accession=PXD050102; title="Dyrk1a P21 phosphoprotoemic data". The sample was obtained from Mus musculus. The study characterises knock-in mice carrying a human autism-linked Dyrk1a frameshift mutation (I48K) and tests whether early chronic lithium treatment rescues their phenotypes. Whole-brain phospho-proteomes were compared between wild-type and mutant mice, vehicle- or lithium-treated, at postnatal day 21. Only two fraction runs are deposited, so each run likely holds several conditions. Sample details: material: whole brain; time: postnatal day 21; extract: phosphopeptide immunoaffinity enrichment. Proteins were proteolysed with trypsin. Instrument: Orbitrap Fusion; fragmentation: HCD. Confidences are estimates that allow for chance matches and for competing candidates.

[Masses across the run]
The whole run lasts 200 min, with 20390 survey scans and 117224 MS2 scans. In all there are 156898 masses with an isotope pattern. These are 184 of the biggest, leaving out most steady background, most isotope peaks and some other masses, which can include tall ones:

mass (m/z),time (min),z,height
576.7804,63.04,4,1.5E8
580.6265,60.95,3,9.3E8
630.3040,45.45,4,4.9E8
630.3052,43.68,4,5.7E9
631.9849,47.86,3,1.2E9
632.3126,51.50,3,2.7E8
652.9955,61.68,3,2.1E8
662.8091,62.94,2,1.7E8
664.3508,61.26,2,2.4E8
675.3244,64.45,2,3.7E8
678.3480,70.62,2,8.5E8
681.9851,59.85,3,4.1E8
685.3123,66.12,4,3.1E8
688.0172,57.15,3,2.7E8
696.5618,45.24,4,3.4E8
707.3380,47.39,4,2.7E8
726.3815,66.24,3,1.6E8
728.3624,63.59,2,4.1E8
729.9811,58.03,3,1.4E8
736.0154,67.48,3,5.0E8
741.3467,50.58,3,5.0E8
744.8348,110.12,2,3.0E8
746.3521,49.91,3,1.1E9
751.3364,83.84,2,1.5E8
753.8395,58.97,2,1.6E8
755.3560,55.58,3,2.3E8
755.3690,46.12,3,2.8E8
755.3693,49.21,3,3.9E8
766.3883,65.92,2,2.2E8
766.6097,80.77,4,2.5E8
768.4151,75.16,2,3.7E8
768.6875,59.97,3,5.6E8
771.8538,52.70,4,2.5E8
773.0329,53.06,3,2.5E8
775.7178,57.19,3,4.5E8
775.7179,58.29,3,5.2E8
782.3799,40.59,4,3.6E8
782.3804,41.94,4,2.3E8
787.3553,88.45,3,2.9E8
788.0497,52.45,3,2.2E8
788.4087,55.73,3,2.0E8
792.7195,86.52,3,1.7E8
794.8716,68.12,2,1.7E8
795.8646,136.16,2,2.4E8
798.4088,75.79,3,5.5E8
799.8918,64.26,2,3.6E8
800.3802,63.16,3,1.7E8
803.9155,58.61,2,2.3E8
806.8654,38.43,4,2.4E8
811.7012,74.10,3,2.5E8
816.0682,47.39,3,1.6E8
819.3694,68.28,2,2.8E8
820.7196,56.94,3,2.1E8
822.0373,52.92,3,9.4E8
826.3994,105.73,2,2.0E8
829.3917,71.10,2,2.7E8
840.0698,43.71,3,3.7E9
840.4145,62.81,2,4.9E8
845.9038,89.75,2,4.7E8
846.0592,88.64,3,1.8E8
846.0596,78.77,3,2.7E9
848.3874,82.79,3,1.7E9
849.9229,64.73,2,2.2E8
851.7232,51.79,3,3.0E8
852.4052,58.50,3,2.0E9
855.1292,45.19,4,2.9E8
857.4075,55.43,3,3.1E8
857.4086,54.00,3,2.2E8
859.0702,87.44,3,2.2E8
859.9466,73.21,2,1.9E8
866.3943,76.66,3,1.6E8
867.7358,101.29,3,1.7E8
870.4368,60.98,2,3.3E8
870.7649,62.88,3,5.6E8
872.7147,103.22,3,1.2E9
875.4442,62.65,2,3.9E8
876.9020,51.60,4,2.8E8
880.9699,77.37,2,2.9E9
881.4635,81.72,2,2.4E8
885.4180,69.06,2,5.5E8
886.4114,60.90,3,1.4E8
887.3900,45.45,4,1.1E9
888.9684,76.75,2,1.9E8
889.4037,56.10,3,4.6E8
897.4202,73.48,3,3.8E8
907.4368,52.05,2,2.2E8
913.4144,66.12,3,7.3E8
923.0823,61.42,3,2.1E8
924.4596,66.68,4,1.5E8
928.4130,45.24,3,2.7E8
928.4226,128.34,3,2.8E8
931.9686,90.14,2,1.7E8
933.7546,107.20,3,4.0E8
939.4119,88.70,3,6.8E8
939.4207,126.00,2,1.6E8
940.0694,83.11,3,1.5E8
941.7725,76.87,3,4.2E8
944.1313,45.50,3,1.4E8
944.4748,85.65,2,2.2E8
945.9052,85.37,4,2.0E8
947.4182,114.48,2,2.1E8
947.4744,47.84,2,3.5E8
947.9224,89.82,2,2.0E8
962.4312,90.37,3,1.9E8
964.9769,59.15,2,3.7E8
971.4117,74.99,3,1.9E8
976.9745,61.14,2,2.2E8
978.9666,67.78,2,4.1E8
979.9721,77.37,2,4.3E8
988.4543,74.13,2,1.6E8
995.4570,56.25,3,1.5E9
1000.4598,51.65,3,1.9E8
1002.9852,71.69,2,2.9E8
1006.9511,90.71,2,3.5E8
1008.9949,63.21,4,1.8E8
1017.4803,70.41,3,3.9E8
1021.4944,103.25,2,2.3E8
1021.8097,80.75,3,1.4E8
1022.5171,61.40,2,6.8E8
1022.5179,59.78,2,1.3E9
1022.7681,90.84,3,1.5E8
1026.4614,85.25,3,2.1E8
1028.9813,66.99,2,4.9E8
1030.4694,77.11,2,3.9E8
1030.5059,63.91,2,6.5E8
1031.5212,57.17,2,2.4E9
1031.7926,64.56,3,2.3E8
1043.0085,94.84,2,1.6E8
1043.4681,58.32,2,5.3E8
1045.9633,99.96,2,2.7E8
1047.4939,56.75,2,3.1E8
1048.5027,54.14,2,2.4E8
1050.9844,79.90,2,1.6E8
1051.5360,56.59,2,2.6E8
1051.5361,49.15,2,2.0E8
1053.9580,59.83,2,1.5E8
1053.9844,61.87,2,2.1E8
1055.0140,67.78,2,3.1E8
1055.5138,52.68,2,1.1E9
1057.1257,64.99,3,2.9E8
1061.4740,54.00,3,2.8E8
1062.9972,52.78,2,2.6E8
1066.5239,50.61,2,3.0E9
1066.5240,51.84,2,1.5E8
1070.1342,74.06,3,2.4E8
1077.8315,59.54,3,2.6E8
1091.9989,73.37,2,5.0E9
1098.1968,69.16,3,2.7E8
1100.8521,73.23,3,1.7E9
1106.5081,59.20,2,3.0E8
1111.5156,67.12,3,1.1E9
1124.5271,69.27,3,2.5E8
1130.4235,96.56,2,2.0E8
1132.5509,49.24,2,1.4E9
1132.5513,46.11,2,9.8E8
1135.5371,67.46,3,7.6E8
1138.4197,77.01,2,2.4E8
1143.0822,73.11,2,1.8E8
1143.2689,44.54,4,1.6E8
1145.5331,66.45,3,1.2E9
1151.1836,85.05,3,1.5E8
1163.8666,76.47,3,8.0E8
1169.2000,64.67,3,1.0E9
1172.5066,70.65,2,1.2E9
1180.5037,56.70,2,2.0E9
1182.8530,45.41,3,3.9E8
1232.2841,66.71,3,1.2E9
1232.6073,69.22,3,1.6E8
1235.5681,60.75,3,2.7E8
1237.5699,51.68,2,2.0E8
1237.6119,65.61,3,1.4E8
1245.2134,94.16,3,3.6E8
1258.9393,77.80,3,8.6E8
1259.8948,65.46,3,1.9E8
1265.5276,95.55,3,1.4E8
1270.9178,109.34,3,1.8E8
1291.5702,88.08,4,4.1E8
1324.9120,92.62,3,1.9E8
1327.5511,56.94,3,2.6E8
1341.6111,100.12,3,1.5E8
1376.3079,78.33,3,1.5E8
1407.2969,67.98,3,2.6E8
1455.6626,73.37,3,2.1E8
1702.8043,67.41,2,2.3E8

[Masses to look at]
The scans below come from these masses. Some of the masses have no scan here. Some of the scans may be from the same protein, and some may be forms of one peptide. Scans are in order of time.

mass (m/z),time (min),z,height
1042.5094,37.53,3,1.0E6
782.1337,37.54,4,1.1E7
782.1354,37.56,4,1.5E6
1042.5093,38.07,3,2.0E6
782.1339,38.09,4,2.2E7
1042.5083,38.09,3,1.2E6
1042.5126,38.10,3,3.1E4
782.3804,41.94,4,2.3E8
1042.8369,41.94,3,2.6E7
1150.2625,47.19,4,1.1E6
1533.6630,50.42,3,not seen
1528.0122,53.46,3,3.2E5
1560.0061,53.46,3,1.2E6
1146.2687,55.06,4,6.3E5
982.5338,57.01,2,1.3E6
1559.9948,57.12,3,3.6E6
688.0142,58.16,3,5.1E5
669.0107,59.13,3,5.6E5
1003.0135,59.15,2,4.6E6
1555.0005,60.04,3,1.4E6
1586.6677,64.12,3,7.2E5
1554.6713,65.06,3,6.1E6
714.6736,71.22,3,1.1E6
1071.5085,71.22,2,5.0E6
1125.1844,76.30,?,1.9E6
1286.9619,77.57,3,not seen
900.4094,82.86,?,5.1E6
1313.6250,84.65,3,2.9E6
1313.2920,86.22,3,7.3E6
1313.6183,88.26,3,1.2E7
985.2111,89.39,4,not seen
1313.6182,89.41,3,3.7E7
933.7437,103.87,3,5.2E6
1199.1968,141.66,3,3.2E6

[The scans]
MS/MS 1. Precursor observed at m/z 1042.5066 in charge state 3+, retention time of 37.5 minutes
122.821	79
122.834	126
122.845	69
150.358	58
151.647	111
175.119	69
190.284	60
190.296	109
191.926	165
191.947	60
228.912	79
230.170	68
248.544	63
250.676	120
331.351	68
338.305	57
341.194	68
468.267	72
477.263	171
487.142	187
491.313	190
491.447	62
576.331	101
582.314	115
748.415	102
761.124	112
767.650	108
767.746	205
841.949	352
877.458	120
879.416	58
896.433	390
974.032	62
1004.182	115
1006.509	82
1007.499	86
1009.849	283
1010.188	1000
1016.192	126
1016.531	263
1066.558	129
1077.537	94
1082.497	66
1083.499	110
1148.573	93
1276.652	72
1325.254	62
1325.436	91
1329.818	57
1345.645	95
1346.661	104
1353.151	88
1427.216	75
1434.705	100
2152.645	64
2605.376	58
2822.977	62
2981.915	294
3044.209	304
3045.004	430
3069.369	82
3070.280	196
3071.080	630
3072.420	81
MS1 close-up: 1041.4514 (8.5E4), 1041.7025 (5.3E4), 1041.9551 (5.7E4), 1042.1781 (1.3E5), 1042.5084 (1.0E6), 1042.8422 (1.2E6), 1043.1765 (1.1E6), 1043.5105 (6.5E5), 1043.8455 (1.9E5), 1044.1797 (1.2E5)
Sequence: [+304.2071]-GDVTAEEAAGAS[+79.9663]PAK[+304.2071]AN[+0.9840]GQENGHVR 90%
Source protein: MARCKS-related protein (Marcksl1, P28667)
Fragment matches:
mz,ion
175.12,y(1)
468.27,y(4)
582.31,y(5)
896.43,y(8)
1082.50,y(10)
841.95,y(13)^2+
477.26,b(2)
576.33,b(3)
748.42,b(5)
877.46,b(6)
1006.51,b(7)
1077.54,b(8)
1148.57,b(9)
1345.65,b(12)-98
1066.56,b(17)-98^2+
1427.22,b(24)-98^2+
1009.85,precursor-98^3+

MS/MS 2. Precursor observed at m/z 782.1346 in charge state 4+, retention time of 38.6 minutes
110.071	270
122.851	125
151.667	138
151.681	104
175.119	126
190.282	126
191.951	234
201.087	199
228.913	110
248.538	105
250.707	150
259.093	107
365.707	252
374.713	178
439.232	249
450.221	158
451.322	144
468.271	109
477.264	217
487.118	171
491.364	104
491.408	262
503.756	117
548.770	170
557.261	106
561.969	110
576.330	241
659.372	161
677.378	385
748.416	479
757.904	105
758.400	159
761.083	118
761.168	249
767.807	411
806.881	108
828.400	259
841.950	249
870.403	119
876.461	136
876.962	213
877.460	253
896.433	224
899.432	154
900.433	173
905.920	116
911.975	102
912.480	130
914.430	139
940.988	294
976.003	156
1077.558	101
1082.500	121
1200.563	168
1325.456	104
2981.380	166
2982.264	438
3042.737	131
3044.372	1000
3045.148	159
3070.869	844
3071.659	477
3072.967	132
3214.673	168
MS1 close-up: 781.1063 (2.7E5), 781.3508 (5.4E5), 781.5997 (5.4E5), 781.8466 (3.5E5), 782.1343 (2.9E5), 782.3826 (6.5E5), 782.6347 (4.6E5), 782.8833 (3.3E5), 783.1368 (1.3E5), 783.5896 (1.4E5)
Same neutral mass as scan 1, at another charge. Recurring here: scan 1's b(3), b(5), b(6), y(1), y(4), y(8), y(10) and y(13)^2+.
Sequence: [+304.2071]-GDVTAEEAAGAS[+79.9663]PAK[+304.2071]AN[+0.9840]GQENGHVR 90%
Source protein: MARCKS-related protein (Marcksl1, P28667)
Fragment matches:
mz,ion
175.12,y(1)
468.27,y(4)
896.43,y(8)
1082.50,y(10)
757.90,y(11)^2+
841.95,y(13)^2+
477.26,b(2)
576.33,b(3)
677.38,b(4)
748.42,b(5)
877.46,b(6)
876.46,y(14)-98^2+
911.98,y(15)-98^2+
976.00,y(17)-98^2+
659.37,b(4)-18
110.07,immonium H
758.40,y(11)^2+ iso1
876.96,y(14)-98^2+ iso1
912.48,y(15)-98^2+ iso1

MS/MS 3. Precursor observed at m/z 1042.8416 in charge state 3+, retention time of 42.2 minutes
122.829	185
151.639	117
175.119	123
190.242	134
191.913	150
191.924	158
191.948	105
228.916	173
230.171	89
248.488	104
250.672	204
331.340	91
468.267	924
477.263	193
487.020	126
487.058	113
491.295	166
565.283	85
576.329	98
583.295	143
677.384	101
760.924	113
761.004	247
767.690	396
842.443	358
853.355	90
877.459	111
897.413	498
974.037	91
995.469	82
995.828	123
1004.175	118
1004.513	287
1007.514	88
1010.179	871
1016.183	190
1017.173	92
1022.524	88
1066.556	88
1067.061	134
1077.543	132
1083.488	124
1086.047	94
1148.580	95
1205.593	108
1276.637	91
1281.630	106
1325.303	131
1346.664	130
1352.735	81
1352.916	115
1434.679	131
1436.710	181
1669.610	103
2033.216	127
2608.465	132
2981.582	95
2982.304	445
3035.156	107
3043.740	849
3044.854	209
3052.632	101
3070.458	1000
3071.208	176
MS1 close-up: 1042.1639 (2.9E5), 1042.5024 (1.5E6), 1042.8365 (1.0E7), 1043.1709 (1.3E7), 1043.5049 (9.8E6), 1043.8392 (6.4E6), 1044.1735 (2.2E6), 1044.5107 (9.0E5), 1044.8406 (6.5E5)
Sequence: [+304.2071]-GDVTAEEAAGAS[+79.9663]PAK[+304.2071]ANGQEN[+0.9840]GHVR selected as M+1 90%
Source protein: MARCKS-related protein (Marcksl1, P28667)
Fragment matches:
mz,ion
175.12,y(1)
468.27,y(4)
583.30,y(5)
897.41,y(8)
477.26,b(2)
576.33,b(3)
677.38,b(4)
877.46,b(6)
1077.54,b(8)
1148.58,b(9)
1205.59,b(10)
1276.64,b(11)
1022.52,b(15)^2+

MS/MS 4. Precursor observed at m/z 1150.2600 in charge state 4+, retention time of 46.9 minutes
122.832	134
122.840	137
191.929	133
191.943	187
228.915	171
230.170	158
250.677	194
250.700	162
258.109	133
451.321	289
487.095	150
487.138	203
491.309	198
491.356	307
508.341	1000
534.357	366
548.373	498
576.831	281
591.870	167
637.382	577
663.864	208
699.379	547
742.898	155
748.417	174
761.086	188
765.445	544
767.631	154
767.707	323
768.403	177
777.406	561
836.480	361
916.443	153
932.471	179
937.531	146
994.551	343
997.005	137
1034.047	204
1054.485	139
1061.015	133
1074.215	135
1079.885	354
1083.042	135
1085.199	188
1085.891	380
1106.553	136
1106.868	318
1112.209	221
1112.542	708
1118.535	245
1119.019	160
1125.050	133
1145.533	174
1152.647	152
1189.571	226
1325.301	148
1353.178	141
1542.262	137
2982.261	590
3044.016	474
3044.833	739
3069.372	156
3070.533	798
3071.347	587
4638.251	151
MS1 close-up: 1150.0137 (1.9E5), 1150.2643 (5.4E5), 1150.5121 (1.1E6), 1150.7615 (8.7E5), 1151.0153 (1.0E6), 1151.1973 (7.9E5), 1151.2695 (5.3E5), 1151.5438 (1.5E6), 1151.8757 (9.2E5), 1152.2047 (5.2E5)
Sequence: [+304.2071]-K[+304.2071]EGGGDSSASS[+79.9663]PTEEEQEQGEM[+15.9949]SAC[+57.0215]SDEGTAQEGK[+304.2071] 85%; alternatively another sequence or form 15%
Source protein: MARCKS-related protein (Marcksl1, P28667)
Fragment matches:
mz,ion
451.32,y(1)
508.34,y(2)
637.38,y(3)
765.45,y(4)
836.48,y(5)
937.53,y(6)
994.55,y(7)
1152.65,b(6)
576.83,b(6)^2+
663.86,b(8)^2+
699.38,b(9)^2+
742.90,b(10)^2+
1054.49,b(15)^2+
1119.02,b(16)^2+
491.31,y(2)-17
748.42,y(4)-17
1106.55,y(8)-17
777.41,b(11)-98^2+
916.44,b(13)-18^2+

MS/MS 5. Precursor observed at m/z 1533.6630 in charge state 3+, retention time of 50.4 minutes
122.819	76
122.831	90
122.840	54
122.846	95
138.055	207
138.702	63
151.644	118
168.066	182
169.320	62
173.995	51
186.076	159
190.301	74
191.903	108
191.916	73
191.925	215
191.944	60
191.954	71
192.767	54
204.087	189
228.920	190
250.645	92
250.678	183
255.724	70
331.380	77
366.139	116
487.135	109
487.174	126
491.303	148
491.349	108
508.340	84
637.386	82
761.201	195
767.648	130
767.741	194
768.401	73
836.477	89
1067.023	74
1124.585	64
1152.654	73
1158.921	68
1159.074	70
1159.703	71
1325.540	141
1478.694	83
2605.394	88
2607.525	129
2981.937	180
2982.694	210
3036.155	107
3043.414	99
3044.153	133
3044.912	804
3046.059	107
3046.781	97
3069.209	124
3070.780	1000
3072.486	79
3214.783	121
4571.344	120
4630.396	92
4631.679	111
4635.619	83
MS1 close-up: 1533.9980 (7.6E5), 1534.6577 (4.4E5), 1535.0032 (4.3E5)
Sequence: [+304.2071]-K[+304.2071]EGGGDSSASS[+79.9663]PTEEEQEQGEM[+15.9949]SAC[+57.0215]SDEGTAQEGK[+304.2071] selected as M+1 20%; alternatively [+304.2071]-K[+304.2071]EGGGDSSASSPTEEEQEQGEM[+15.9949]SAC[+57.0215]S[+79.9663]DEGTAQEGK[+304.2071] selected as M+1 5%; alternatively [+304.2071]-K[+304.2071]EGGGDSSASSPTEEEQEQGEM[+15.9949]S[+79.9663]AC[+57.0215]SDEGTAQEGK[+304.2071] selected as M+1 5%; alternatively [+304.2071]-K[+304.2071]EGGGDSSAS[+79.9663]SPTEEEQEQGEM[+15.9949]SAC[+57.0215]SDEGTAQEGK[+304.2071] selected as M+1 5%; alternatively another sequence or form 65%
The site of the modification is ambiguous.
Source protein: MARCKS-related protein (Marcksl1, P28667), if the peptide is right
Fragment matches (first sequence):
mz,ion
508.34,y(2)
637.39,y(3)
836.48,y(5)
1152.65,b(6)

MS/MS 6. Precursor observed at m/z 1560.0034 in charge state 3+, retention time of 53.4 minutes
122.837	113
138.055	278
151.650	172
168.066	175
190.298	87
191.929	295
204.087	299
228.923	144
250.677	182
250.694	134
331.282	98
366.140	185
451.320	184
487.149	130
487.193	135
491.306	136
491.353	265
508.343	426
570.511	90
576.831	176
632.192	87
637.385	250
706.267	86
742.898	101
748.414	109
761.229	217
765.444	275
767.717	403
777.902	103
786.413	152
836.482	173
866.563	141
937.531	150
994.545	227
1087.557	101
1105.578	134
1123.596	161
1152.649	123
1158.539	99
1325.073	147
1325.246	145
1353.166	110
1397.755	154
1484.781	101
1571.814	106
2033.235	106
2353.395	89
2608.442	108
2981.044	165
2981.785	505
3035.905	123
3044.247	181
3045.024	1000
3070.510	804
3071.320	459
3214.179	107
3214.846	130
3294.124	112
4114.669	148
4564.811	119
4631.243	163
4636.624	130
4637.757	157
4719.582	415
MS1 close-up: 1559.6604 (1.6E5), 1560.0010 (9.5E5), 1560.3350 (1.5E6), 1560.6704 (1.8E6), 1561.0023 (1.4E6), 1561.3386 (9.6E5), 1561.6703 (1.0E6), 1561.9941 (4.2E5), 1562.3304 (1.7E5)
Sequence: [+304.2071]-K[+304.2071]EGGGDSSASSPTEEEQEQGEM[+15.9949]S[+79.9663]AC[+57.0215]S[+79.9663]DEGTAQEGK[+304.2071] 45%; alternatively [+304.2071]-K[+304.2071]EGGGDSSASSPT[+79.9663]EEEQEQGEM[+15.9949]SAC[+57.0215]S[+79.9663]DEGTAQEGK[+304.2071] 25%; alternatively [+304.2071]-K[+304.2071]EGGGDSSASSPT[+79.9663]EEEQEQGEM[+15.9949]S[+79.9663]AC[+57.0215]SDEGTAQEGK[+304.2071] 20%
The site of the modification is ambiguous.
Source protein: MARCKS-related protein (Marcksl1, P28667)
Fragment matches (first sequence):
mz,ion
451.32,y(1)
508.34,y(2)
637.39,y(3)
765.44,y(4)
836.48,y(5)
937.53,y(6)
994.55,y(7)
1123.60,y(8)
866.56,b(2)
1152.65,b(6)
576.83,b(6)^2+
1397.76,b(9)
1484.78,b(10)
742.90,b(10)^2+
1571.81,b(11)
786.41,b(11)^2+
748.41,y(4)-17
1105.58,y(8)-18
777.90,b(11)-17^2+

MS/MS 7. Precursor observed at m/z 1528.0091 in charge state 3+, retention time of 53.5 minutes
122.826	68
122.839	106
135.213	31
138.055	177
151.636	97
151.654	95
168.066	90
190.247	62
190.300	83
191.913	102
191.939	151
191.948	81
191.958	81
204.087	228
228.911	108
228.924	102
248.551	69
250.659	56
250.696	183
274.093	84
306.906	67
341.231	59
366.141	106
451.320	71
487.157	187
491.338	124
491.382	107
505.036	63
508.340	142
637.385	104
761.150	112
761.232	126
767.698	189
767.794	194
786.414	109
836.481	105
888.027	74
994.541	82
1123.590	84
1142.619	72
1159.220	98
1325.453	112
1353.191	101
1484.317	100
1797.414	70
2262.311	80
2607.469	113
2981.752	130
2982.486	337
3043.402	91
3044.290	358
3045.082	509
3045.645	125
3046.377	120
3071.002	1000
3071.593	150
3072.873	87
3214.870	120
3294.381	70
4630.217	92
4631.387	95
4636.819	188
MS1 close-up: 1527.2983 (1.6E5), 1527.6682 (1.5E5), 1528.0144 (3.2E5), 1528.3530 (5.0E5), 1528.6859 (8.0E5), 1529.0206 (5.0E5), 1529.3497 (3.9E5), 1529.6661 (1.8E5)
Sequence: [+304.2071]-K[+304.2071]EGGGDSSASSPTEEEQEQGEMSAC[+57.0215]S[+79.9663]DEGTAQEGK[+304.2071] 20%; alternatively [+304.2071]-K[+304.2071]EGGGDSSASSPTEEEQEQGEMS[+79.9663]AC[+57.0215]SDEGTAQEGK[+304.2071] 20%; alternatively [+304.2071]-K[+304.2071]EGGGDSSASSPT[+79.9663]EEEQEQGEMSAC[+57.0215]SDEGTAQEGK[+304.2071] 5%; alternatively [+304.2071]-K[+304.2071]EGGGDSSASS[+79.9663]PTEEEQEQGEMSAC[+57.0215]SDEGTAQEGK[+304.2071] 5%; alternatively another sequence or form 50%
The site of the modification is ambiguous.
Source protein: MARCKS-related protein (Marcksl1, P28667), if the peptide is right
Fragment matches (first sequence):
mz,ion
451.32,y(1)
508.34,y(2)
637.39,y(3)
836.48,y(5)
994.54,y(7)
1123.59,y(8)
786.41,b(11)^2+

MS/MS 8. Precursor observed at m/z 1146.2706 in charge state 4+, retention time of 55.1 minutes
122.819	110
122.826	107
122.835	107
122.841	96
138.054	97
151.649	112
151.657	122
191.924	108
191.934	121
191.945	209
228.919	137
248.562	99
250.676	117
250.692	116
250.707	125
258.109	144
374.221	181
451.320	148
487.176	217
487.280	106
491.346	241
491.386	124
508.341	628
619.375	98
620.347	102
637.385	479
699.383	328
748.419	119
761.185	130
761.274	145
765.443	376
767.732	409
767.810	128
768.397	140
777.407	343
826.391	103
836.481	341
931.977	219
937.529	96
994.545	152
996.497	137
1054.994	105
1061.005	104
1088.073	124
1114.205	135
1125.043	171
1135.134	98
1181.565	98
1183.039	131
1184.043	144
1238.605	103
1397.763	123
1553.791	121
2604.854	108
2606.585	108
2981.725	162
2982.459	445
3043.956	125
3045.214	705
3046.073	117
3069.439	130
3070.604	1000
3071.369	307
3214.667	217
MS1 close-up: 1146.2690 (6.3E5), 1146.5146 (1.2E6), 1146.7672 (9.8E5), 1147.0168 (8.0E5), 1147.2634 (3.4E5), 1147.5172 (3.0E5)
Compared with scan 4, this peptide measures about 15.96 Da lighter. Shared peaks include scan 4's b(9)^2+, y(1), y(2), y(3), y(4), y(5), y(6) and y(7).
Sequence: [+304.2071]-K[+304.2071]EGGGDSSASS[+79.9663]PTEEEQEQGEMSAC[+57.0215]SDEGTAQEGK[+304.2071] 70%; alternatively [+304.2071]-K[+304.2071]EGGGDSSAS[+79.9663]SPTEEEQEQGEMSAC[+57.0215]SDEGTAQEGK[+304.2071] 15%
The site of the modification is ambiguous.
Source protein: MARCKS-related protein (Marcksl1, P28667)
Fragment matches (first sequence):
mz,ion
451.32,y(1)
508.34,y(2)
637.39,y(3)
765.44,y(4)
836.48,y(5)
937.53,y(6)
994.55,y(7)
1238.61,y(9)
620.35,b(7)^2+
1397.76,b(9)
699.38,b(9)^2+
826.39,b(11)^2+
1183.04,b(17)^2+
619.38,y(3)-18
748.42,y(4)-17
374.22,y(4)-18^2+
1553.79,b(11)-98
777.41,b(11)-98^2+

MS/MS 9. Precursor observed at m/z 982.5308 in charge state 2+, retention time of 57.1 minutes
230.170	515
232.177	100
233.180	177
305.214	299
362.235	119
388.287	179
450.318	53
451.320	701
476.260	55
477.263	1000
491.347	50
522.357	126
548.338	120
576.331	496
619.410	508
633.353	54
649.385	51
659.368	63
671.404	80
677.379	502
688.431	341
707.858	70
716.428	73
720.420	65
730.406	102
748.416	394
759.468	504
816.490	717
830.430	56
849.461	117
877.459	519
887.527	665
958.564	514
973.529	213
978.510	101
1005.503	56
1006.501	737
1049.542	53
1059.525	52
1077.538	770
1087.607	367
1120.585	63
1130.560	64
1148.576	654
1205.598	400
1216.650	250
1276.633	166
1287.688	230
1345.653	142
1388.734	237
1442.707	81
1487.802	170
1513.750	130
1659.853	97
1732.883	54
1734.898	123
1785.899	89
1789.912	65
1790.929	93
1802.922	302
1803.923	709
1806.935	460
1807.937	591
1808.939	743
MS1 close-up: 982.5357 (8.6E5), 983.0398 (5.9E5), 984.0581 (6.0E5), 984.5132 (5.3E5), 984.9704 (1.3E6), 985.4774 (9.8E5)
Relative to scan 1, the neutral mass is about 1161.45 Da lighter. The peaks in common include scan 1's b(2), b(3), b(5), b(6), b(7), b(8) and b(9).
Sequence: [+304.2071]-GDVTAEEAAGAS[-18.0106]PAK[+304.2071] 90%
Source protein: MARCKS-related protein (Marcksl1, P28667)
Fragment matches:
mz,ion
451.32,y(1)
522.36,y(2)
619.41,y(3)
688.43,y(4)
759.47,y(5)
816.49,y(6)
887.53,y(7)
958.56,y(8)
1087.61,y(9)
1216.65,y(10)
1287.69,y(11)
1388.73,y(12)
1487.80,y(13)
362.24,b(1)
477.26,b(2)
576.33,b(3)
677.38,b(4)
748.42,b(5)
877.46,b(6)
1006.50,b(7)
1077.54,b(8)
1148.58,b(9)
1205.60,b(10)
1276.63,b(11)
1345.65,b(12)
1442.71,b(13)
1513.75,b(14)
671.40,y(4)-17
659.37,b(4)-18
730.41,b(5)-18
1059.53,b(8)-18
1130.56,b(9)-18
548.34,a(3)
649.39,a(4)
720.42,a(5)
849.46,a(6)
978.51,a(7)
1049.54,a(8)
1120.59,a(9)
973.53,precursor-18^2+
305.21,cleaved tag

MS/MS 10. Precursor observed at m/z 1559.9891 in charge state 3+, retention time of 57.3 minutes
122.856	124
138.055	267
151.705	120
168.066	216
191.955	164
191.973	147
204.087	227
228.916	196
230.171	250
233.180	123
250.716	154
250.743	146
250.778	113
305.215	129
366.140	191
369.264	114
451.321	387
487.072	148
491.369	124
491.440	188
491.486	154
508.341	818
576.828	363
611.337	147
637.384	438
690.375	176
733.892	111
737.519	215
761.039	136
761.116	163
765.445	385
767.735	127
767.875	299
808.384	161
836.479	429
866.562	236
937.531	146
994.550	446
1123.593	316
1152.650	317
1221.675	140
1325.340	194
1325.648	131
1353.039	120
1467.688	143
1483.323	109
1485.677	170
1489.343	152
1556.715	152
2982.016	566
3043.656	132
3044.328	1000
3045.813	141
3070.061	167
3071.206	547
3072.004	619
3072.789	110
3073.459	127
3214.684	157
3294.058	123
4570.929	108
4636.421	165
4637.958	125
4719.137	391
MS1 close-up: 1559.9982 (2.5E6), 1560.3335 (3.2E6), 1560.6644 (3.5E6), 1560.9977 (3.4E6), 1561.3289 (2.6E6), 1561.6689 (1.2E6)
Sequence: [+304.2071]-K[+304.2071]EGGGDS[+79.9663]SASS[+79.9663]PTEEEQEQGEM[+15.9949]SAC[+57.0215]SDEGTAQEGK[+304.2071] 45%; alternatively [+304.2071]-K[+304.2071]EGGGDS[+79.9663]SASSPTEEEQEQGEM[+15.9949]S[+79.9663]AC[+57.0215]SDEGTAQEGK[+304.2071] 35%; alternatively [+304.2071]-K[+304.2071]EGGGDS[+79.9663]SASSPT[+79.9663]EEEQEQGEM[+15.9949]SAC[+57.0215]SDEGTAQEGK[+304.2071] 10%
The site of the modification is ambiguous.
Source protein: MARCKS-related protein (Marcksl1, P28667)
Fragment matches (first sequence):
mz,ion
451.32,y(1)
508.34,y(2)
637.38,y(3)
765.45,y(4)
836.48,y(5)
937.53,y(6)
994.55,y(7)
1123.59,y(8)
1325.65,y(10)
1485.68,y(11)
1556.72,y(12)
737.52,b(1)
369.26,b(1)^2+
866.56,b(2)
1152.65,b(6)
576.83,b(6)^2+
1467.69,y(11)-18
1221.68,b(7)-98
611.34,b(7)-98^2+
690.38,b(9)-98^2+
733.89,b(10)-98^2+
305.22,cleaved tag

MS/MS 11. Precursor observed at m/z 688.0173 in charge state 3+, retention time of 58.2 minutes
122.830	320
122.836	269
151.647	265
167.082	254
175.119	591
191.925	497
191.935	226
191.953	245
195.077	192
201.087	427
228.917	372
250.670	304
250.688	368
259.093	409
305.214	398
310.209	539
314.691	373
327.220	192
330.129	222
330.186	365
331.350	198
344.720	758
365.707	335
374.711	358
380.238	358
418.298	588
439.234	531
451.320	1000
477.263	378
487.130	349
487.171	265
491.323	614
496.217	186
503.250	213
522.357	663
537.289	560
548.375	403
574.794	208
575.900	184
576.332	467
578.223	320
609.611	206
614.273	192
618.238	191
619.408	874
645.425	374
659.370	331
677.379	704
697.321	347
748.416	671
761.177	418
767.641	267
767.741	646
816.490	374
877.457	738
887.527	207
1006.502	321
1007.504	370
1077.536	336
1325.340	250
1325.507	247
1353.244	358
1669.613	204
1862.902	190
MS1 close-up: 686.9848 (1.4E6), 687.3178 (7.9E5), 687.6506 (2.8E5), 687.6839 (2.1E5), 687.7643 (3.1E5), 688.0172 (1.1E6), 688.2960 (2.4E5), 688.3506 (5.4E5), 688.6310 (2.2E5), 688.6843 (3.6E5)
Against scan 9, this peptide measures about 97.98 Da heavier. The peaks in common include that scan's b(4), b(5), b(6), b(7), b(8), y(1), y(2) and y(3).
Sequence: [+304.2071]-GDVTAEEAAGAS[+79.9663]PAK[+304.2071] 99%
Source protein: MARCKS-related protein (Marcksl1, P28667)
Fragment matches:
mz,ion
451.32,y(1)
522.36,y(2)
619.41,y(3)
310.21,y(3)^2+
477.26,b(2)
576.33,b(3)
677.38,b(4)
748.42,b(5)
877.46,b(6)
1006.50,b(7)
1077.54,b(8)
344.72,y(4)-98^2+
380.24,y(5)-98^2+
816.49,y(6)-98
887.53,y(7)-98
659.37,b(4)-18
330.13,int AEE
305.21,cleaved tag
1007.50,b(7) iso1

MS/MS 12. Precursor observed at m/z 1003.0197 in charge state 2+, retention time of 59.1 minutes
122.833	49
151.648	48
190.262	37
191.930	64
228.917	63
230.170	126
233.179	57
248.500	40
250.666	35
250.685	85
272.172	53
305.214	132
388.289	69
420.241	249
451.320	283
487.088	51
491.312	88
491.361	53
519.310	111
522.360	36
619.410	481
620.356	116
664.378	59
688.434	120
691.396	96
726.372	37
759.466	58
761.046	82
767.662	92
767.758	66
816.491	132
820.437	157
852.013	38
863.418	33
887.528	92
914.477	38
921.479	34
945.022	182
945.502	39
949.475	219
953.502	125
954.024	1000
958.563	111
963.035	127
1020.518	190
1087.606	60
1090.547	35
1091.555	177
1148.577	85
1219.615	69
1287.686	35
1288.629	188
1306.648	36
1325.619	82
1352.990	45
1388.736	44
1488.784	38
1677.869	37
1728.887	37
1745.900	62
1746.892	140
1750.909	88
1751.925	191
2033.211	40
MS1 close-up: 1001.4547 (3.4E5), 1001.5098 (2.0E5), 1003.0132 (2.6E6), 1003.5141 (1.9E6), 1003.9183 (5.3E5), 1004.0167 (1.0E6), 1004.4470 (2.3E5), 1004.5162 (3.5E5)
Against scan 11, this peptide measures about 57.01 Da lighter. Recurring here: that scan's y(1), y(2) and y(3). Shifted by that mass: scan 11's b(5) to 691.40 (b(4) here), b(6) to 820.44 (b(5) here), b(7) to 949.48 (b(6) here), b(8) to 1020.52 (b(7) here).
Sequence: [+304.2071]-DVTAEEAAGAS[+79.9663]PAK[+304.2071] 99%
Source protein: MARCKS-related protein (Marcksl1, P28667)
Fragment matches:
mz,ion
451.32,y(1)
522.36,y(2)
619.41,y(3)
420.24,b(1)
519.31,b(2)
620.36,b(3)
691.40,b(4)
820.44,b(5)
949.48,b(6)
1020.52,b(7)
1091.56,b(8)
1148.58,b(9)
1219.62,b(10)
688.43,y(4)-98
759.47,y(5)-98
816.49,y(6)-98
887.53,y(7)-98
958.56,y(8)-98
1087.61,y(9)-98
1287.69,y(11)-98
1388.74,y(12)-98
1288.63,b(11)-98
491.31,a(2)
921.48,a(6)
954.02,precursor-98^2+
305.21,cleaved tag

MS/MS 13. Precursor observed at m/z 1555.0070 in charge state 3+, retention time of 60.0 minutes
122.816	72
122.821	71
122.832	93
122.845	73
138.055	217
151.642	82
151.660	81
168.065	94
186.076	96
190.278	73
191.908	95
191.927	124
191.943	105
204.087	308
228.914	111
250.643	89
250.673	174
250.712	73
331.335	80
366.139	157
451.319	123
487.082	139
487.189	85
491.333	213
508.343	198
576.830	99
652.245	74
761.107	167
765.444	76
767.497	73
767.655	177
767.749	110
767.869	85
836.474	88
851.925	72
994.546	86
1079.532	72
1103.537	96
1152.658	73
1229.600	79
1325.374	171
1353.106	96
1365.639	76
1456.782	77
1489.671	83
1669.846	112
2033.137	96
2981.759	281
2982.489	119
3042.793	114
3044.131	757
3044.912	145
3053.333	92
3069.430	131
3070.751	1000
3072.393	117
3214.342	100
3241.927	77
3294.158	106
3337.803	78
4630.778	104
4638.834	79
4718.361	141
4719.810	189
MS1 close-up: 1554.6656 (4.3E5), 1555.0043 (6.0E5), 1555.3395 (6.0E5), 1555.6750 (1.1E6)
Sequence: [+304.2071]-K[+304.2071]EGGGDSSASS[+79.9663]PTEEEQEQGEMSAC[+57.0215]S[+79.9663]DEGTAQEGK[+304.2071] selected as M+1 10%; alternatively [+304.2071]-K[+304.2071]EGGGDSSASS[+79.9663]PTEEEQEQGEMS[+79.9663]AC[+57.0215]SDEGTAQEGK[+304.2071] selected as M+1 10%; alternatively [+304.2071]-K[+304.2071]EGGGDSSAS[+79.9663]S[+79.9663]PTEEEQEQGEMSAC[+57.0215]SDEGTAQEGK[+304.2071] selected as M+1 5%; alternatively [+304.2071]-K[+304.2071]EGGGDSS[+79.9663]ASS[+79.9663]PTEEEQEQGEMSAC[+57.0215]SDEGTAQEGK[+304.2071] selected as M+1 5%; alternatively another sequence or form 70%
The site of the modification is ambiguous.
Source protein: MARCKS-related protein (Marcksl1, P28667), if the peptide is right
Fragment matches (first sequence):
mz,ion
451.32,y(1)
508.34,y(2)
765.44,y(4)
836.47,y(5)
994.55,y(7)
1152.66,b(6)
576.83,b(6)^2+

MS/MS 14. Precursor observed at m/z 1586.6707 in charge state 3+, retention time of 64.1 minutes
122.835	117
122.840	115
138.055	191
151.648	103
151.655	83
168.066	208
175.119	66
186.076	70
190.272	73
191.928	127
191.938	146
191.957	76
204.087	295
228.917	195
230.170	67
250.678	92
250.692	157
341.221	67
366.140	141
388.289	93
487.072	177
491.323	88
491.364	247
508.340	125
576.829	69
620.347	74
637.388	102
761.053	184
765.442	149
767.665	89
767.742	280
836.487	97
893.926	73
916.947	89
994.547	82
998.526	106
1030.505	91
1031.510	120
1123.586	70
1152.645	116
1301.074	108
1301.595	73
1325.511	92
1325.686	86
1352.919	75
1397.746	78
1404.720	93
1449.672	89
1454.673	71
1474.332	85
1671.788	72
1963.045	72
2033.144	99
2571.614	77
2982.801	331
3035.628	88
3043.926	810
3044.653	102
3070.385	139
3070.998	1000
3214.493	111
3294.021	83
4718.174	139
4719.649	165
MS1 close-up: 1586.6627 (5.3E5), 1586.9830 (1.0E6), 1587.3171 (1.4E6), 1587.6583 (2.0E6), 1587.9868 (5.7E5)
Sequence: [+304.2071]-K[+304.2071]EGGGDSSAS[+79.9663]S[+79.9663]PTEEEQEQGEM[+15.9949]SAC[+57.0215]S[+79.9663]DEGTAQEGK[+304.2071] 15%; alternatively [+304.2071]-K[+304.2071]EGGGDSSASS[+79.9663]PTEEEQEQGEM[+15.9949]S[+79.9663]AC[+57.0215]S[+79.9663]DEGTAQEGK[+304.2071] 15%; alternatively [+304.2071]-K[+304.2071]EGGGDSSAS[+79.9663]S[+79.9663]PTEEEQEQGEM[+15.9949]S[+79.9663]AC[+57.0215]SDEGTAQEGK[+304.2071] 15%; alternatively [+304.2071]-K[+304.2071]EGGGDSSASS[+79.9663]PT[+79.9663]EEEQEQGEM[+15.9949]SAC[+57.0215]S[+79.9663]DEGTAQEGK[+304.2071] 10%; alternatively another sequence or form 45%
The site of the modification is ambiguous.
Source protein: MARCKS-related protein (Marcksl1, P28667), if the peptide is right
Fragment matches (first sequence):
mz,ion
508.34,y(2)
637.39,y(3)
765.44,y(4)
836.49,y(5)
994.55,y(7)
1123.59,y(8)
1152.65,b(6)
576.83,b(6)^2+
620.35,b(7)^2+
1397.75,b(9)
491.32,y(2)-17

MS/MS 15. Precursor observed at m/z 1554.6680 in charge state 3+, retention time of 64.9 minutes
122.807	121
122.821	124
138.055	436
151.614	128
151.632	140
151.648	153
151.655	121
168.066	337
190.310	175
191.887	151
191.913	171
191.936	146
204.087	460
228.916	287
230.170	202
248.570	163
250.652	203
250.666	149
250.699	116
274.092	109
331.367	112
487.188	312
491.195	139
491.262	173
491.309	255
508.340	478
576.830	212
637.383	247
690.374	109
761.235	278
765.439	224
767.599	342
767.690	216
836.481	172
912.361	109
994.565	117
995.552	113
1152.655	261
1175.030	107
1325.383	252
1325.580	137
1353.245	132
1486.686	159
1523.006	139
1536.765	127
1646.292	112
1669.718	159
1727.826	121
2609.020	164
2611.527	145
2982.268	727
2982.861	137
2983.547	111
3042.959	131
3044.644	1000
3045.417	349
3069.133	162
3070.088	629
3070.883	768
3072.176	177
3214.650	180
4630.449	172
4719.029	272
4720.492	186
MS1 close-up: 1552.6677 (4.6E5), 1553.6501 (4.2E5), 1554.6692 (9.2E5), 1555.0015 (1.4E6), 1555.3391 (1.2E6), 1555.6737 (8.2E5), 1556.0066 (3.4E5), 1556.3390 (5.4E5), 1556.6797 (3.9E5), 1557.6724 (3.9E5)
Sequence: [+304.2071]-K[+304.2071]EGGGDSS[+79.9663]ASS[+79.9663]PTEEEQEQGEMSAC[+57.0215]SDEGTAQEGK[+304.2071] 15%; alternatively [+304.2071]-K[+304.2071]EGGGDS[+79.9663]SASS[+79.9663]PTEEEQEQGEMSAC[+57.0215]SDEGTAQEGK[+304.2071] 10%; alternatively [+304.2071]-K[+304.2071]EGGGDSS[+79.9663]ASSPTEEEQEQGEMSAC[+57.0215]S[+79.9663]DEGTAQEGK[+304.2071] 5%; alternatively [+304.2071]-K[+304.2071]EGGGDS[+79.9663]SASSPTEEEQEQGEMSAC[+57.0215]S[+79.9663]DEGTAQEGK[+304.2071] 5%; alternatively another sequence or form 65%
The site of the modification is ambiguous.
Source protein: MARCKS-related protein (Marcksl1, P28667), if the peptide is right
Fragment matches (first sequence):
mz,ion
508.34,y(2)
637.38,y(3)
765.44,y(4)
836.48,y(5)
994.57,y(7)
1152.66,b(6)
576.83,b(6)^2+
491.31,y(2)-17
690.37,b(9)-98^2+

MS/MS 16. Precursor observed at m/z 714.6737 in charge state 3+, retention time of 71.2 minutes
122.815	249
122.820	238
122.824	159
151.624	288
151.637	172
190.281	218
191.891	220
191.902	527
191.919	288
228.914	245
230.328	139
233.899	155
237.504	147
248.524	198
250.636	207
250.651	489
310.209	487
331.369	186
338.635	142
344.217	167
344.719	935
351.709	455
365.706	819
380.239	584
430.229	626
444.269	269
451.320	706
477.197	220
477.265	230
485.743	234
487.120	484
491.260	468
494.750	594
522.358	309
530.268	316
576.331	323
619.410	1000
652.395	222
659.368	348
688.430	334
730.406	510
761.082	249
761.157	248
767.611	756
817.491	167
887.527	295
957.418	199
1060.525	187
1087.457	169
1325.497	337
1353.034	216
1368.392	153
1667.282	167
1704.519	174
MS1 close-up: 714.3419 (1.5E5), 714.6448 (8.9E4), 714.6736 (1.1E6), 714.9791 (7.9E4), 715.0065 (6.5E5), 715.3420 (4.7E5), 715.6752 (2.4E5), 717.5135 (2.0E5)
Compared with scan 11, the neutral mass is about 79.97 Da heavier. The peaks in common include scan 11's b(2), b(3), y(1), y(2), y(3) and y(3)^2+. Shifted by that mass: scan 11's b(6) to 957.42.
Sequence: [+304.2071]-GDVT[+79.9663]AEEAAGAS[+79.9663]PAK[+304.2071] 99%
Source protein: MARCKS-related protein (Marcksl1, P28667)
Fragment matches:
mz,ion
451.32,y(1)
522.36,y(2)
619.41,y(3)
310.21,y(3)^2+
477.27,b(2)
576.33,b(3)
957.42,b(6)
688.43,y(4)-98
344.72,y(4)-98^2+
380.24,y(5)-98^2+
887.53,y(7)-98
444.27,y(7)-98^2+
659.37,b(4)-98
730.41,b(5)-98

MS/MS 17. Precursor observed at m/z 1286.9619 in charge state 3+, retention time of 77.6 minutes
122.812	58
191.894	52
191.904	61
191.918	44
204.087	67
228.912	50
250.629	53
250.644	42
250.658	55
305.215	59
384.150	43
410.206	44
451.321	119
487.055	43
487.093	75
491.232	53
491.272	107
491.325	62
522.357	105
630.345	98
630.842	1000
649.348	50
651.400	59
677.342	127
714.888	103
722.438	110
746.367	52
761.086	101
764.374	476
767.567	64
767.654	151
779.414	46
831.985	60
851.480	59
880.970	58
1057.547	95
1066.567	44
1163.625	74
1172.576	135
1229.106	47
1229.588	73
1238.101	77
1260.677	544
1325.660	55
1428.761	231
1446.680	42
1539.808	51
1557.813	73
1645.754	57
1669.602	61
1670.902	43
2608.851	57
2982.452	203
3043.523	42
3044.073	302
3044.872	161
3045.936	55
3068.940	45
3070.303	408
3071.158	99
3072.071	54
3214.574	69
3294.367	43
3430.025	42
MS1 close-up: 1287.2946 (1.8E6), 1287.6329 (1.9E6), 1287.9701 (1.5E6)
Sequence: [+304.2071]-GEGESPPVN[+0.9840]GTDEAAGATGDAIEPAPPSQEAEAK[+304.2071] 99%
Source protein: MARCKS-related protein (Marcksl1, P28667)
Fragment matches:
mz,ion
451.32,y(1)
522.36,y(2)
651.40,y(3)
722.44,y(4)
851.48,y(5)
1066.57,y(7)
1163.63,y(8)
1260.68,y(9)
630.84,y(9)^2+
1428.76,y(11)
714.89,y(11)^2+
1557.81,y(12)
779.41,y(12)^2+
1670.90,y(13)
677.34,b(4)
764.37,b(5)
1057.55,b(8)
1172.58,b(9)
1229.59,b(10)
1645.75,b(14)
1539.81,y(12)-18
746.37,b(5)-18
649.35,a(4)
410.21,int PPSQ
305.22,cleaved tag

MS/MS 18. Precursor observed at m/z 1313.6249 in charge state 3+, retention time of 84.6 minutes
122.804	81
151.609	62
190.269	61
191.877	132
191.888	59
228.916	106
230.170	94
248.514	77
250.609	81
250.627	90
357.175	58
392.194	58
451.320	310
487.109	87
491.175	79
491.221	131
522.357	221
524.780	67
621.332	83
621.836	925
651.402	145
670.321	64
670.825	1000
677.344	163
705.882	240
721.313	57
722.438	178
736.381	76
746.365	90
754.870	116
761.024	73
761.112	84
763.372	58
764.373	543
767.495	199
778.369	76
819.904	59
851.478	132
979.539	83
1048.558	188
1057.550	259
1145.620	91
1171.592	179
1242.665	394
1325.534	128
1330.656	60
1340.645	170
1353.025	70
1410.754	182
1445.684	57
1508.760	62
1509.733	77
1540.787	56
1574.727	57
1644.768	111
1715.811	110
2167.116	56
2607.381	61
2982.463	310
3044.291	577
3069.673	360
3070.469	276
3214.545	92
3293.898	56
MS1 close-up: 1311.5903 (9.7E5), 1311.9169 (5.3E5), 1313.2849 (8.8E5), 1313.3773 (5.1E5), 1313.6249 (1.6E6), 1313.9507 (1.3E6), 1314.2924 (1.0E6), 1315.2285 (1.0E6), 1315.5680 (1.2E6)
Sequence: [+304.2071]-GEGESPPVNGTDEAAGATGDAIEPAPPS[+79.9663]QEAEAK[+304.2071] selected as M+1 85%; alternatively another sequence or form 15%
Source protein: MARCKS-related protein (Marcksl1, P28667)
Fragment matches:
mz,ion
451.32,y(1)
522.36,y(2)
651.40,y(3)
722.44,y(4)
851.48,y(5)
979.54,y(6)
1340.65,y(9)
670.83,y(9)^2+
754.87,y(11)^2+
677.34,b(4)
764.37,b(5)
1057.55,b(8)
1171.59,b(9)
1644.77,b(14)
1715.81,b(15)
1048.56,y(7)-98
524.78,y(7)-98^2+
1145.62,y(8)-98
1242.67,y(9)-98
621.84,y(9)-98^2+
1410.75,y(11)-98
705.88,y(11)-98^2+
746.37,b(5)-18
736.38,a(5)
357.18,int GDAI

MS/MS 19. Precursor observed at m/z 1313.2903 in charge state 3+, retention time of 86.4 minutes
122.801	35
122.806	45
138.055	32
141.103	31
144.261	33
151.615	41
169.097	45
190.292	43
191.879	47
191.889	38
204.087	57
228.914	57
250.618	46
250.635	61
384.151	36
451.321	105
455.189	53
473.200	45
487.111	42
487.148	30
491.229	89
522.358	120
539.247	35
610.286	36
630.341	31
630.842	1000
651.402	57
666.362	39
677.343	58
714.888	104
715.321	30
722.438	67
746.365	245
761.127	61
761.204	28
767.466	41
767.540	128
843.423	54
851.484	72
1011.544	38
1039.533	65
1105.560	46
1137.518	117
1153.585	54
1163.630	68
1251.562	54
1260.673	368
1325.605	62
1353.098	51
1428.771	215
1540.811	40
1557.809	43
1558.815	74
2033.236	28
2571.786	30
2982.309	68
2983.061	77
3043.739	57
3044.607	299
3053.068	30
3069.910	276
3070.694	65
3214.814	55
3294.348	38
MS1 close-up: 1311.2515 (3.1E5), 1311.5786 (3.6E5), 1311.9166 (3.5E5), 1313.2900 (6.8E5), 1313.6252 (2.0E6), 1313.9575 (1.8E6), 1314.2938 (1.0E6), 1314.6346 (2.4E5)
Against scan 17, this peptide measures about 78.99 Da heavier. The peaks in common include that scan's y(4), y(5), y(8), y(9), y(9)^2+, y(11), y(11)^2+ and y(12). Moved by the same mass: that scan's b(9) to 1251.56.
Sequence: [+304.2071]-GEGES[+79.9663]PPVNGTDEAAGATGDAIEPAPPSQEAEAK[+304.2071] 90%
Source protein: MARCKS-related protein (Marcksl1, P28667)
Fragment matches:
mz,ion
451.32,y(1)
522.36,y(2)
651.40,y(3)
722.44,y(4)
851.48,y(5)
1163.63,y(8)
1260.67,y(9)
630.84,y(9)^2+
666.36,y(10)^2+
1428.77,y(11)
714.89,y(11)^2+
1557.81,y(12)
677.34,b(4)
1137.52,b(8)
1251.56,b(9)
746.37,b(5)-98
843.42,b(6)-98
1039.53,b(8)-98
1153.59,b(9)-98
141.10,int PA-28
169.10,int PA
539.25,int PPSQE
610.29,int PPSQEA
1558.82,y(12) iso1

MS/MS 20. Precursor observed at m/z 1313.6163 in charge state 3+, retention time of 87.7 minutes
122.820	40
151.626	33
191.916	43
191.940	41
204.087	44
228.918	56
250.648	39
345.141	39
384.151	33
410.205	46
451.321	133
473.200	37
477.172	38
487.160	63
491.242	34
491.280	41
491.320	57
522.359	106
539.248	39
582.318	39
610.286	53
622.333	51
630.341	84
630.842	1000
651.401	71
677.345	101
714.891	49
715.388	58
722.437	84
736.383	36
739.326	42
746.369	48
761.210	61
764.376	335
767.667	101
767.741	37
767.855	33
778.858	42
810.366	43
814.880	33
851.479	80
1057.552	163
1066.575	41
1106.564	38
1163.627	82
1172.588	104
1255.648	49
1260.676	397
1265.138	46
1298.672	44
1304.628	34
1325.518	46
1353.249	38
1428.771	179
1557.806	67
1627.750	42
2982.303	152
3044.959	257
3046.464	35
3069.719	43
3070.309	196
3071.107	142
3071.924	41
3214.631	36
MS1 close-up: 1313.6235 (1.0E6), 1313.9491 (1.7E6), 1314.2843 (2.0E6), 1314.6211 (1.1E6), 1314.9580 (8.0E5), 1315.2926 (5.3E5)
Compared with scan 19, the neutral mass is about 0.98 Da heavier. Recurring here: that scan's y(4), y(5), y(8), y(9), y(9)^2+, y(11), y(11)^2+ and y(12).
Sequence: [+304.2071]-GEGESPPVN[+0.9840]GT[+79.9663]DEAAGATGDAIEPAPPSQEAEAK[+304.2071] 90%
Source protein: MARCKS-related protein (Marcksl1, P28667)
Fragment matches:
mz,ion
451.32,y(1)
522.36,y(2)
651.40,y(3)
722.44,y(4)
851.48,y(5)
1066.58,y(7)
1163.63,y(8)
582.32,y(8)^2+
1260.68,y(9)
630.84,y(9)^2+
1428.77,y(11)
714.89,y(11)^2+
1557.81,y(12)
491.28,b(2)
677.35,b(4)
764.38,b(5)
1057.55,b(8)
1172.59,b(9)
622.33,y(9)-17^2+
746.37,b(5)-18
1627.75,b(14)-98
736.38,a(5)
345.14,int SQE
410.21,int PPSQ
539.25,int PPSQE
610.29,int PPSQEA
715.39,y(11)^2+ iso1

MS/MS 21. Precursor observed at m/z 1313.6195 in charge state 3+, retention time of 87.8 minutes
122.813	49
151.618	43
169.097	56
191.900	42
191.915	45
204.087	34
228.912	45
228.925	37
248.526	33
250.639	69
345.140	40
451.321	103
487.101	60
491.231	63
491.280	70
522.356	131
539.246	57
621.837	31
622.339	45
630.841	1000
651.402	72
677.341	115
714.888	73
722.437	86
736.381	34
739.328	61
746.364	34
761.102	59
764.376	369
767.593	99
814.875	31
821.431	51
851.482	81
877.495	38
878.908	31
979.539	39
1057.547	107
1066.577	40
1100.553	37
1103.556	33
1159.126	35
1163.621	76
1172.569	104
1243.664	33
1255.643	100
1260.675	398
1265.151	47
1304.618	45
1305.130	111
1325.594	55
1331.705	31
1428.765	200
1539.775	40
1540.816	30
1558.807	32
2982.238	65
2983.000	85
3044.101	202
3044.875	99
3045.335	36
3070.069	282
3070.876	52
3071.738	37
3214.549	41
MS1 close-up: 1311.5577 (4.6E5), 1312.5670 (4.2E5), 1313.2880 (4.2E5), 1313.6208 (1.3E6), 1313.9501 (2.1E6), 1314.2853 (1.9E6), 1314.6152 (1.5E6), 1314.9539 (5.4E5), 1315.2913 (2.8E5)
Same precursor as scan 20 and at about the same time. The peaks in common include scan 20's y(4), y(5), y(7), y(8), y(9), y(9)^2+, y(11) and y(11)^2+.
Sequence: [+304.2071]-GEGESPPVN[+0.9840]GT[+79.9663]DEAAGATGDAIEPAPPSQEAEAK[+304.2071] 85%; alternatively another sequence or form 15%
Source protein: MARCKS-related protein (Marcksl1, P28667)
Fragment matches:
mz,ion
451.32,y(1)
522.36,y(2)
651.40,y(3)
722.44,y(4)
851.48,y(5)
979.54,y(6)
1066.58,y(7)
1163.62,y(8)
1260.68,y(9)
630.84,y(9)^2+
1331.71,y(10)
1428.77,y(11)
714.89,y(11)^2+
491.28,b(2)
677.34,b(4)
764.38,b(5)
1057.55,b(8)
1172.57,b(9)
1243.66,y(9)-17
621.84,y(9)-18^2+
746.36,b(5)-18
736.38,a(5)
169.10,int PA
345.14,int SQE
539.25,int PPSQE
622.34,y(9)-18^2+ iso1

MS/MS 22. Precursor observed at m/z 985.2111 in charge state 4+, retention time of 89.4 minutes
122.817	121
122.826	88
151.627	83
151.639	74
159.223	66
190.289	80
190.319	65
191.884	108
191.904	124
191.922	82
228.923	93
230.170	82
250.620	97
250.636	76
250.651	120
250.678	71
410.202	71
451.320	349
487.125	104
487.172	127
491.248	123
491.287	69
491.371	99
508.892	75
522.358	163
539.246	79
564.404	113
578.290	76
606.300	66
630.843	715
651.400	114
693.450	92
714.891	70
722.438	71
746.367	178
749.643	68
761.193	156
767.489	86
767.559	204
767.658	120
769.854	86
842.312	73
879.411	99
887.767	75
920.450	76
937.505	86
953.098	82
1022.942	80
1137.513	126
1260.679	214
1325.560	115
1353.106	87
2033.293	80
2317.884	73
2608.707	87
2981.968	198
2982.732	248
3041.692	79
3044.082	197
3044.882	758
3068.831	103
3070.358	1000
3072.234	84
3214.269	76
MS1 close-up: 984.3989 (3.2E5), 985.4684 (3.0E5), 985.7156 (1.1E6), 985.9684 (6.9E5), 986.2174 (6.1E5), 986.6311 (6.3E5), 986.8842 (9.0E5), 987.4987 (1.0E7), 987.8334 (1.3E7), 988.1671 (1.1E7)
The same neutral mass as scan 19, at another charge, but 3 min later. Recurring here: that scan's b(8), y(1), y(2), y(3), y(4), y(9), y(9)^2+ and y(11)^2+.
Sequence: [+304.2071]-GEGES[+79.9663]PPVNGTDEAAGATGDAIEPAPPSQEAEAK[+304.2071] 90%
Source protein: MARCKS-related protein (Marcksl1, P28667)
Fragment matches:
mz,ion
451.32,y(1)
522.36,y(2)
651.40,y(3)
722.44,y(4)
1260.68,y(9)
630.84,y(9)^2+
714.89,y(11)^2+
1137.51,b(8)
746.37,b(5)-98
3070.36,b(29)-17
410.20,int PPSQ
539.25,int PPSQE
578.29,int PAPPSQ

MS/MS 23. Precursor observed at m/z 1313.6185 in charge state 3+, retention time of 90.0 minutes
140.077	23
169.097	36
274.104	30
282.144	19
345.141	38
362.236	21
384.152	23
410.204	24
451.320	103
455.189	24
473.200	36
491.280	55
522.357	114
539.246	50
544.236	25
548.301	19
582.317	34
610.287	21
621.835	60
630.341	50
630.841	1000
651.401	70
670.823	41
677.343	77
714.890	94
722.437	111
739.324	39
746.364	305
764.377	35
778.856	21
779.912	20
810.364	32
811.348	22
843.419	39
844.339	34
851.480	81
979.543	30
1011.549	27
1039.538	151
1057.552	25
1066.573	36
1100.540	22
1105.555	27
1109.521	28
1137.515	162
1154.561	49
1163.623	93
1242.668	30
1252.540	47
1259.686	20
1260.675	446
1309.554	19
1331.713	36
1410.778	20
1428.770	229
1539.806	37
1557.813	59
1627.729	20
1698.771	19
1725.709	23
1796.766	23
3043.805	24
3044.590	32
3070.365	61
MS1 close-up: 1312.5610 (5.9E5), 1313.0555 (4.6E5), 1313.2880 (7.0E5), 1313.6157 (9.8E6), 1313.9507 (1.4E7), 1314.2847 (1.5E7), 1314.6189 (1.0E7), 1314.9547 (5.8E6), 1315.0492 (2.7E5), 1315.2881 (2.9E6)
The same precursor as scan 21, but 2 min later. A modification may sit on another residue here, which would move the fragments between the two sites. Recurring here: scan 21's y(6), y(7), y(8), y(9), y(9)^2+, y(10), y(11) and y(11)^2+.
Sequence: [+304.2071]-GEGES[+79.9663]PPVN[+0.9840]GTDEAAGATGDAIEPAPPSQEAEAK[+304.2071] 90%
Source protein: MARCKS-related protein (Marcksl1, P28667)
Fragment matches:
mz,ion
451.32,y(1)
522.36,y(2)
651.40,y(3)
722.44,y(4)
851.48,y(5)
979.54,y(6)
1066.57,y(7)
1163.62,y(8)
582.32,y(8)^2+
1260.68,y(9)
630.84,y(9)^2+
1331.71,y(10)
1428.77,y(11)
714.89,y(11)^2+
1557.81,y(12)
362.24,b(1)
491.28,b(2)
548.30,b(3)
677.34,b(4)
844.34,b(5)
1137.52,b(8)
1252.54,b(9)
1309.55,b(10)
1725.71,b(14)
1796.77,b(15)
1242.67,y(9)-18
621.84,y(9)-18^2+
1539.81,y(12)-18
746.36,b(5)-98
843.42,b(6)-98
1039.54,b(8)-98
1154.56,b(9)-98
1627.73,b(14)-98
1698.77,b(15)-98
3070.37,b(29)-18
1109.52,a(8)
169.10,int PA
274.10,int N[+0.9840]GT
282.14,int PPS
345.14,int SQE
410.20,int PPSQ
539.25,int PPSQE
610.29,int PPSQEA

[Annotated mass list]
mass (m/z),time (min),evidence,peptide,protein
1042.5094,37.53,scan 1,[+304.2071]-GDVTAEEAAGAS[+79.9663]PAK[+304.2071]AN[+0.9840]GQENGHVR,Marcksl1
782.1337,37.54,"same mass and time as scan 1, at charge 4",[+304.2071]-GDVTAEEAAGAS[+79.9663]PAK[+304.2071]AN[+0.9840]GQENGHVR,Marcksl1
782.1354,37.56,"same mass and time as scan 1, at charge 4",[+304.2071]-GDVTAEEAAGAS[+79.9663]PAK[+304.2071]AN[+0.9840]GQENGHVR,Marcksl1
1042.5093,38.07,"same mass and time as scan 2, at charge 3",[+304.2071]-GDVTAEEAAGAS[+79.9663]PAK[+304.2071]AN[+0.9840]GQENGHVR,Marcksl1
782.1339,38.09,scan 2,[+304.2071]-GDVTAEEAAGAS[+79.9663]PAK[+304.2071]AN[+0.9840]GQENGHVR,Marcksl1
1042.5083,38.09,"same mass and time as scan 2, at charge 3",[+304.2071]-GDVTAEEAAGAS[+79.9663]PAK[+304.2071]AN[+0.9840]GQENGHVR,Marcksl1
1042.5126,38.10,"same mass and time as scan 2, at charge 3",[+304.2071]-GDVTAEEAAGAS[+79.9663]PAK[+304.2071]AN[+0.9840]GQENGHVR,Marcksl1
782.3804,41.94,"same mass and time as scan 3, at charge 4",[+304.2071]-GDVTAEEAAGAS[+79.9663]PAK[+304.2071]ANGQEN[+0.9840]GHVR selected as M+1,Marcksl1
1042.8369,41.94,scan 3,[+304.2071]-GDVTAEEAAGAS[+79.9663]PAK[+304.2071]ANGQEN[+0.9840]GHVR selected as M+1,Marcksl1
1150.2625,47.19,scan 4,[+304.2071]-K[+304.2071]EGGGDSSASS[+79.9663]PTEEEQEQGEM[+15.9949]SAC[+57.0215]SDEGTAQEGK[+304.2071],Marcksl1
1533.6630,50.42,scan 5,[+304.2071]-K[+304.2071]EGGGDSSASS[+79.9663]PTEEEQEQGEM[+15.9949]SAC[+57.0215]SDEGTAQEGK[+304.2071] selected as M+1 (only a guess),"Marcksl1, if the peptide is right"
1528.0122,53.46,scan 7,[+304.2071]-K[+304.2071]EGGGDSSASSPTEEEQEQGEMSAC[+57.0215]S[+79.9663]DEGTAQEGK[+304.2071] (only a guess),"Marcksl1, if the peptide is right"
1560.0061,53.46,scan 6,[+304.2071]-K[+304.2071]EGGGDSSASSPTEEEQEQGEM[+15.9949]S[+79.9663]AC[+57.0215]S[+79.9663]DEGTAQEGK[+304.2071] (site uncertain),Marcksl1
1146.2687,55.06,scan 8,[+304.2071]-K[+304.2071]EGGGDSSASS[+79.9663]PTEEEQEQGEMSAC[+57.0215]SDEGTAQEGK[+304.2071] (site uncertain),Marcksl1
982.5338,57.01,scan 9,[+304.2071]-GDVTAEEAAGAS[-18.0106]PAK[+304.2071],Marcksl1
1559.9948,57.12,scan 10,[+304.2071]-K[+304.2071]EGGGDS[+79.9663]SASS[+79.9663]PTEEEQEQGEM[+15.9949]SAC[+57.0215]SDEGTAQEGK[+304.2071] (site uncertain),Marcksl1
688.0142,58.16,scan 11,[+304.2071]-GDVTAEEAAGAS[+79.9663]PAK[+304.2071],Marcksl1
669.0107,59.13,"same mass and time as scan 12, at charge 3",[+304.2071]-DVTAEEAAGAS[+79.9663]PAK[+304.2071],Marcksl1
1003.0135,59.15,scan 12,[+304.2071]-DVTAEEAAGAS[+79.9663]PAK[+304.2071],Marcksl1
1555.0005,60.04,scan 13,[+304.2071]-K[+304.2071]EGGGDSSASS[+79.9663]PTEEEQEQGEMSAC[+57.0215]S[+79.9663]DEGTAQEGK[+304.2071] selected as M+1 (only a guess),"Marcksl1, if the peptide is right"
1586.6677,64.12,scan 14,[+304.2071]-K[+304.2071]EGGGDSSAS[+79.9663]S[+79.9663]PTEEEQEQGEM[+15.9949]SAC[+57.0215]S[+79.9663]DEGTAQEGK[+304.2071] (only a guess),"Marcksl1, if the peptide is right"
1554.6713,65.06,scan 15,[+304.2071]-K[+304.2071]EGGGDSS[+79.9663]ASS[+79.9663]PTEEEQEQGEMSAC[+57.0215]SDEGTAQEGK[+304.2071] (only a guess),"Marcksl1, if the peptide is right"
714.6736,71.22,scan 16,[+304.2071]-GDVT[+79.9663]AEEAAGAS[+79.9663]PAK[+304.2071],Marcksl1
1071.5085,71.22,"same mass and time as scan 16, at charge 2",[+304.2071]-GDVT[+79.9663]AEEAAGAS[+79.9663]PAK[+304.2071],Marcksl1
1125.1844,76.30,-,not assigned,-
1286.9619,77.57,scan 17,[+304.2071]-GEGESPPVN[+0.9840]GTDEAAGATGDAIEPAPPSQEAEAK[+304.2071],Marcksl1
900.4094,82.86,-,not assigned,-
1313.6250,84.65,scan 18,[+304.2071]-GEGESPPVNGTDEAAGATGDAIEPAPPS[+79.9663]QEAEAK[+304.2071] selected as M+1,Marcksl1
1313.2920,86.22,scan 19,[+304.2071]-GEGES[+79.9663]PPVNGTDEAAGATGDAIEPAPPSQEAEAK[+304.2071],Marcksl1
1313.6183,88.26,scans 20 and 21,[+304.2071]-GEGESPPVN[+0.9840]GT[+79.9663]DEAAGATGDAIEPAPPSQEAEAK[+304.2071],Marcksl1
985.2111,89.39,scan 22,[+304.2071]-GEGES[+79.9663]PPVNGTDEAAGATGDAIEPAPPSQEAEAK[+304.2071],Marcksl1
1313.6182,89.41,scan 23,[+304.2071]-GEGES[+79.9663]PPVN[+0.9840]GTDEAAGATGDAIEPAPPSQEAEAK[+304.2071],Marcksl1
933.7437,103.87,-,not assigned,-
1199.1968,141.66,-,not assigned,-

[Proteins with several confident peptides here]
- Scans 1, 2, 3, 4, 6, 8, 9, 10, 11, 12, 16, 17, 18, 19, 20, 21, 22 and 23: 5 peptides of MARCKS-related protein (Marcksl1, P28667). These scans cover residues 11-35, 44-77 and 110-144 of its 200 residues. Scans 5, 7, 13, 14 and 15 may belong here too.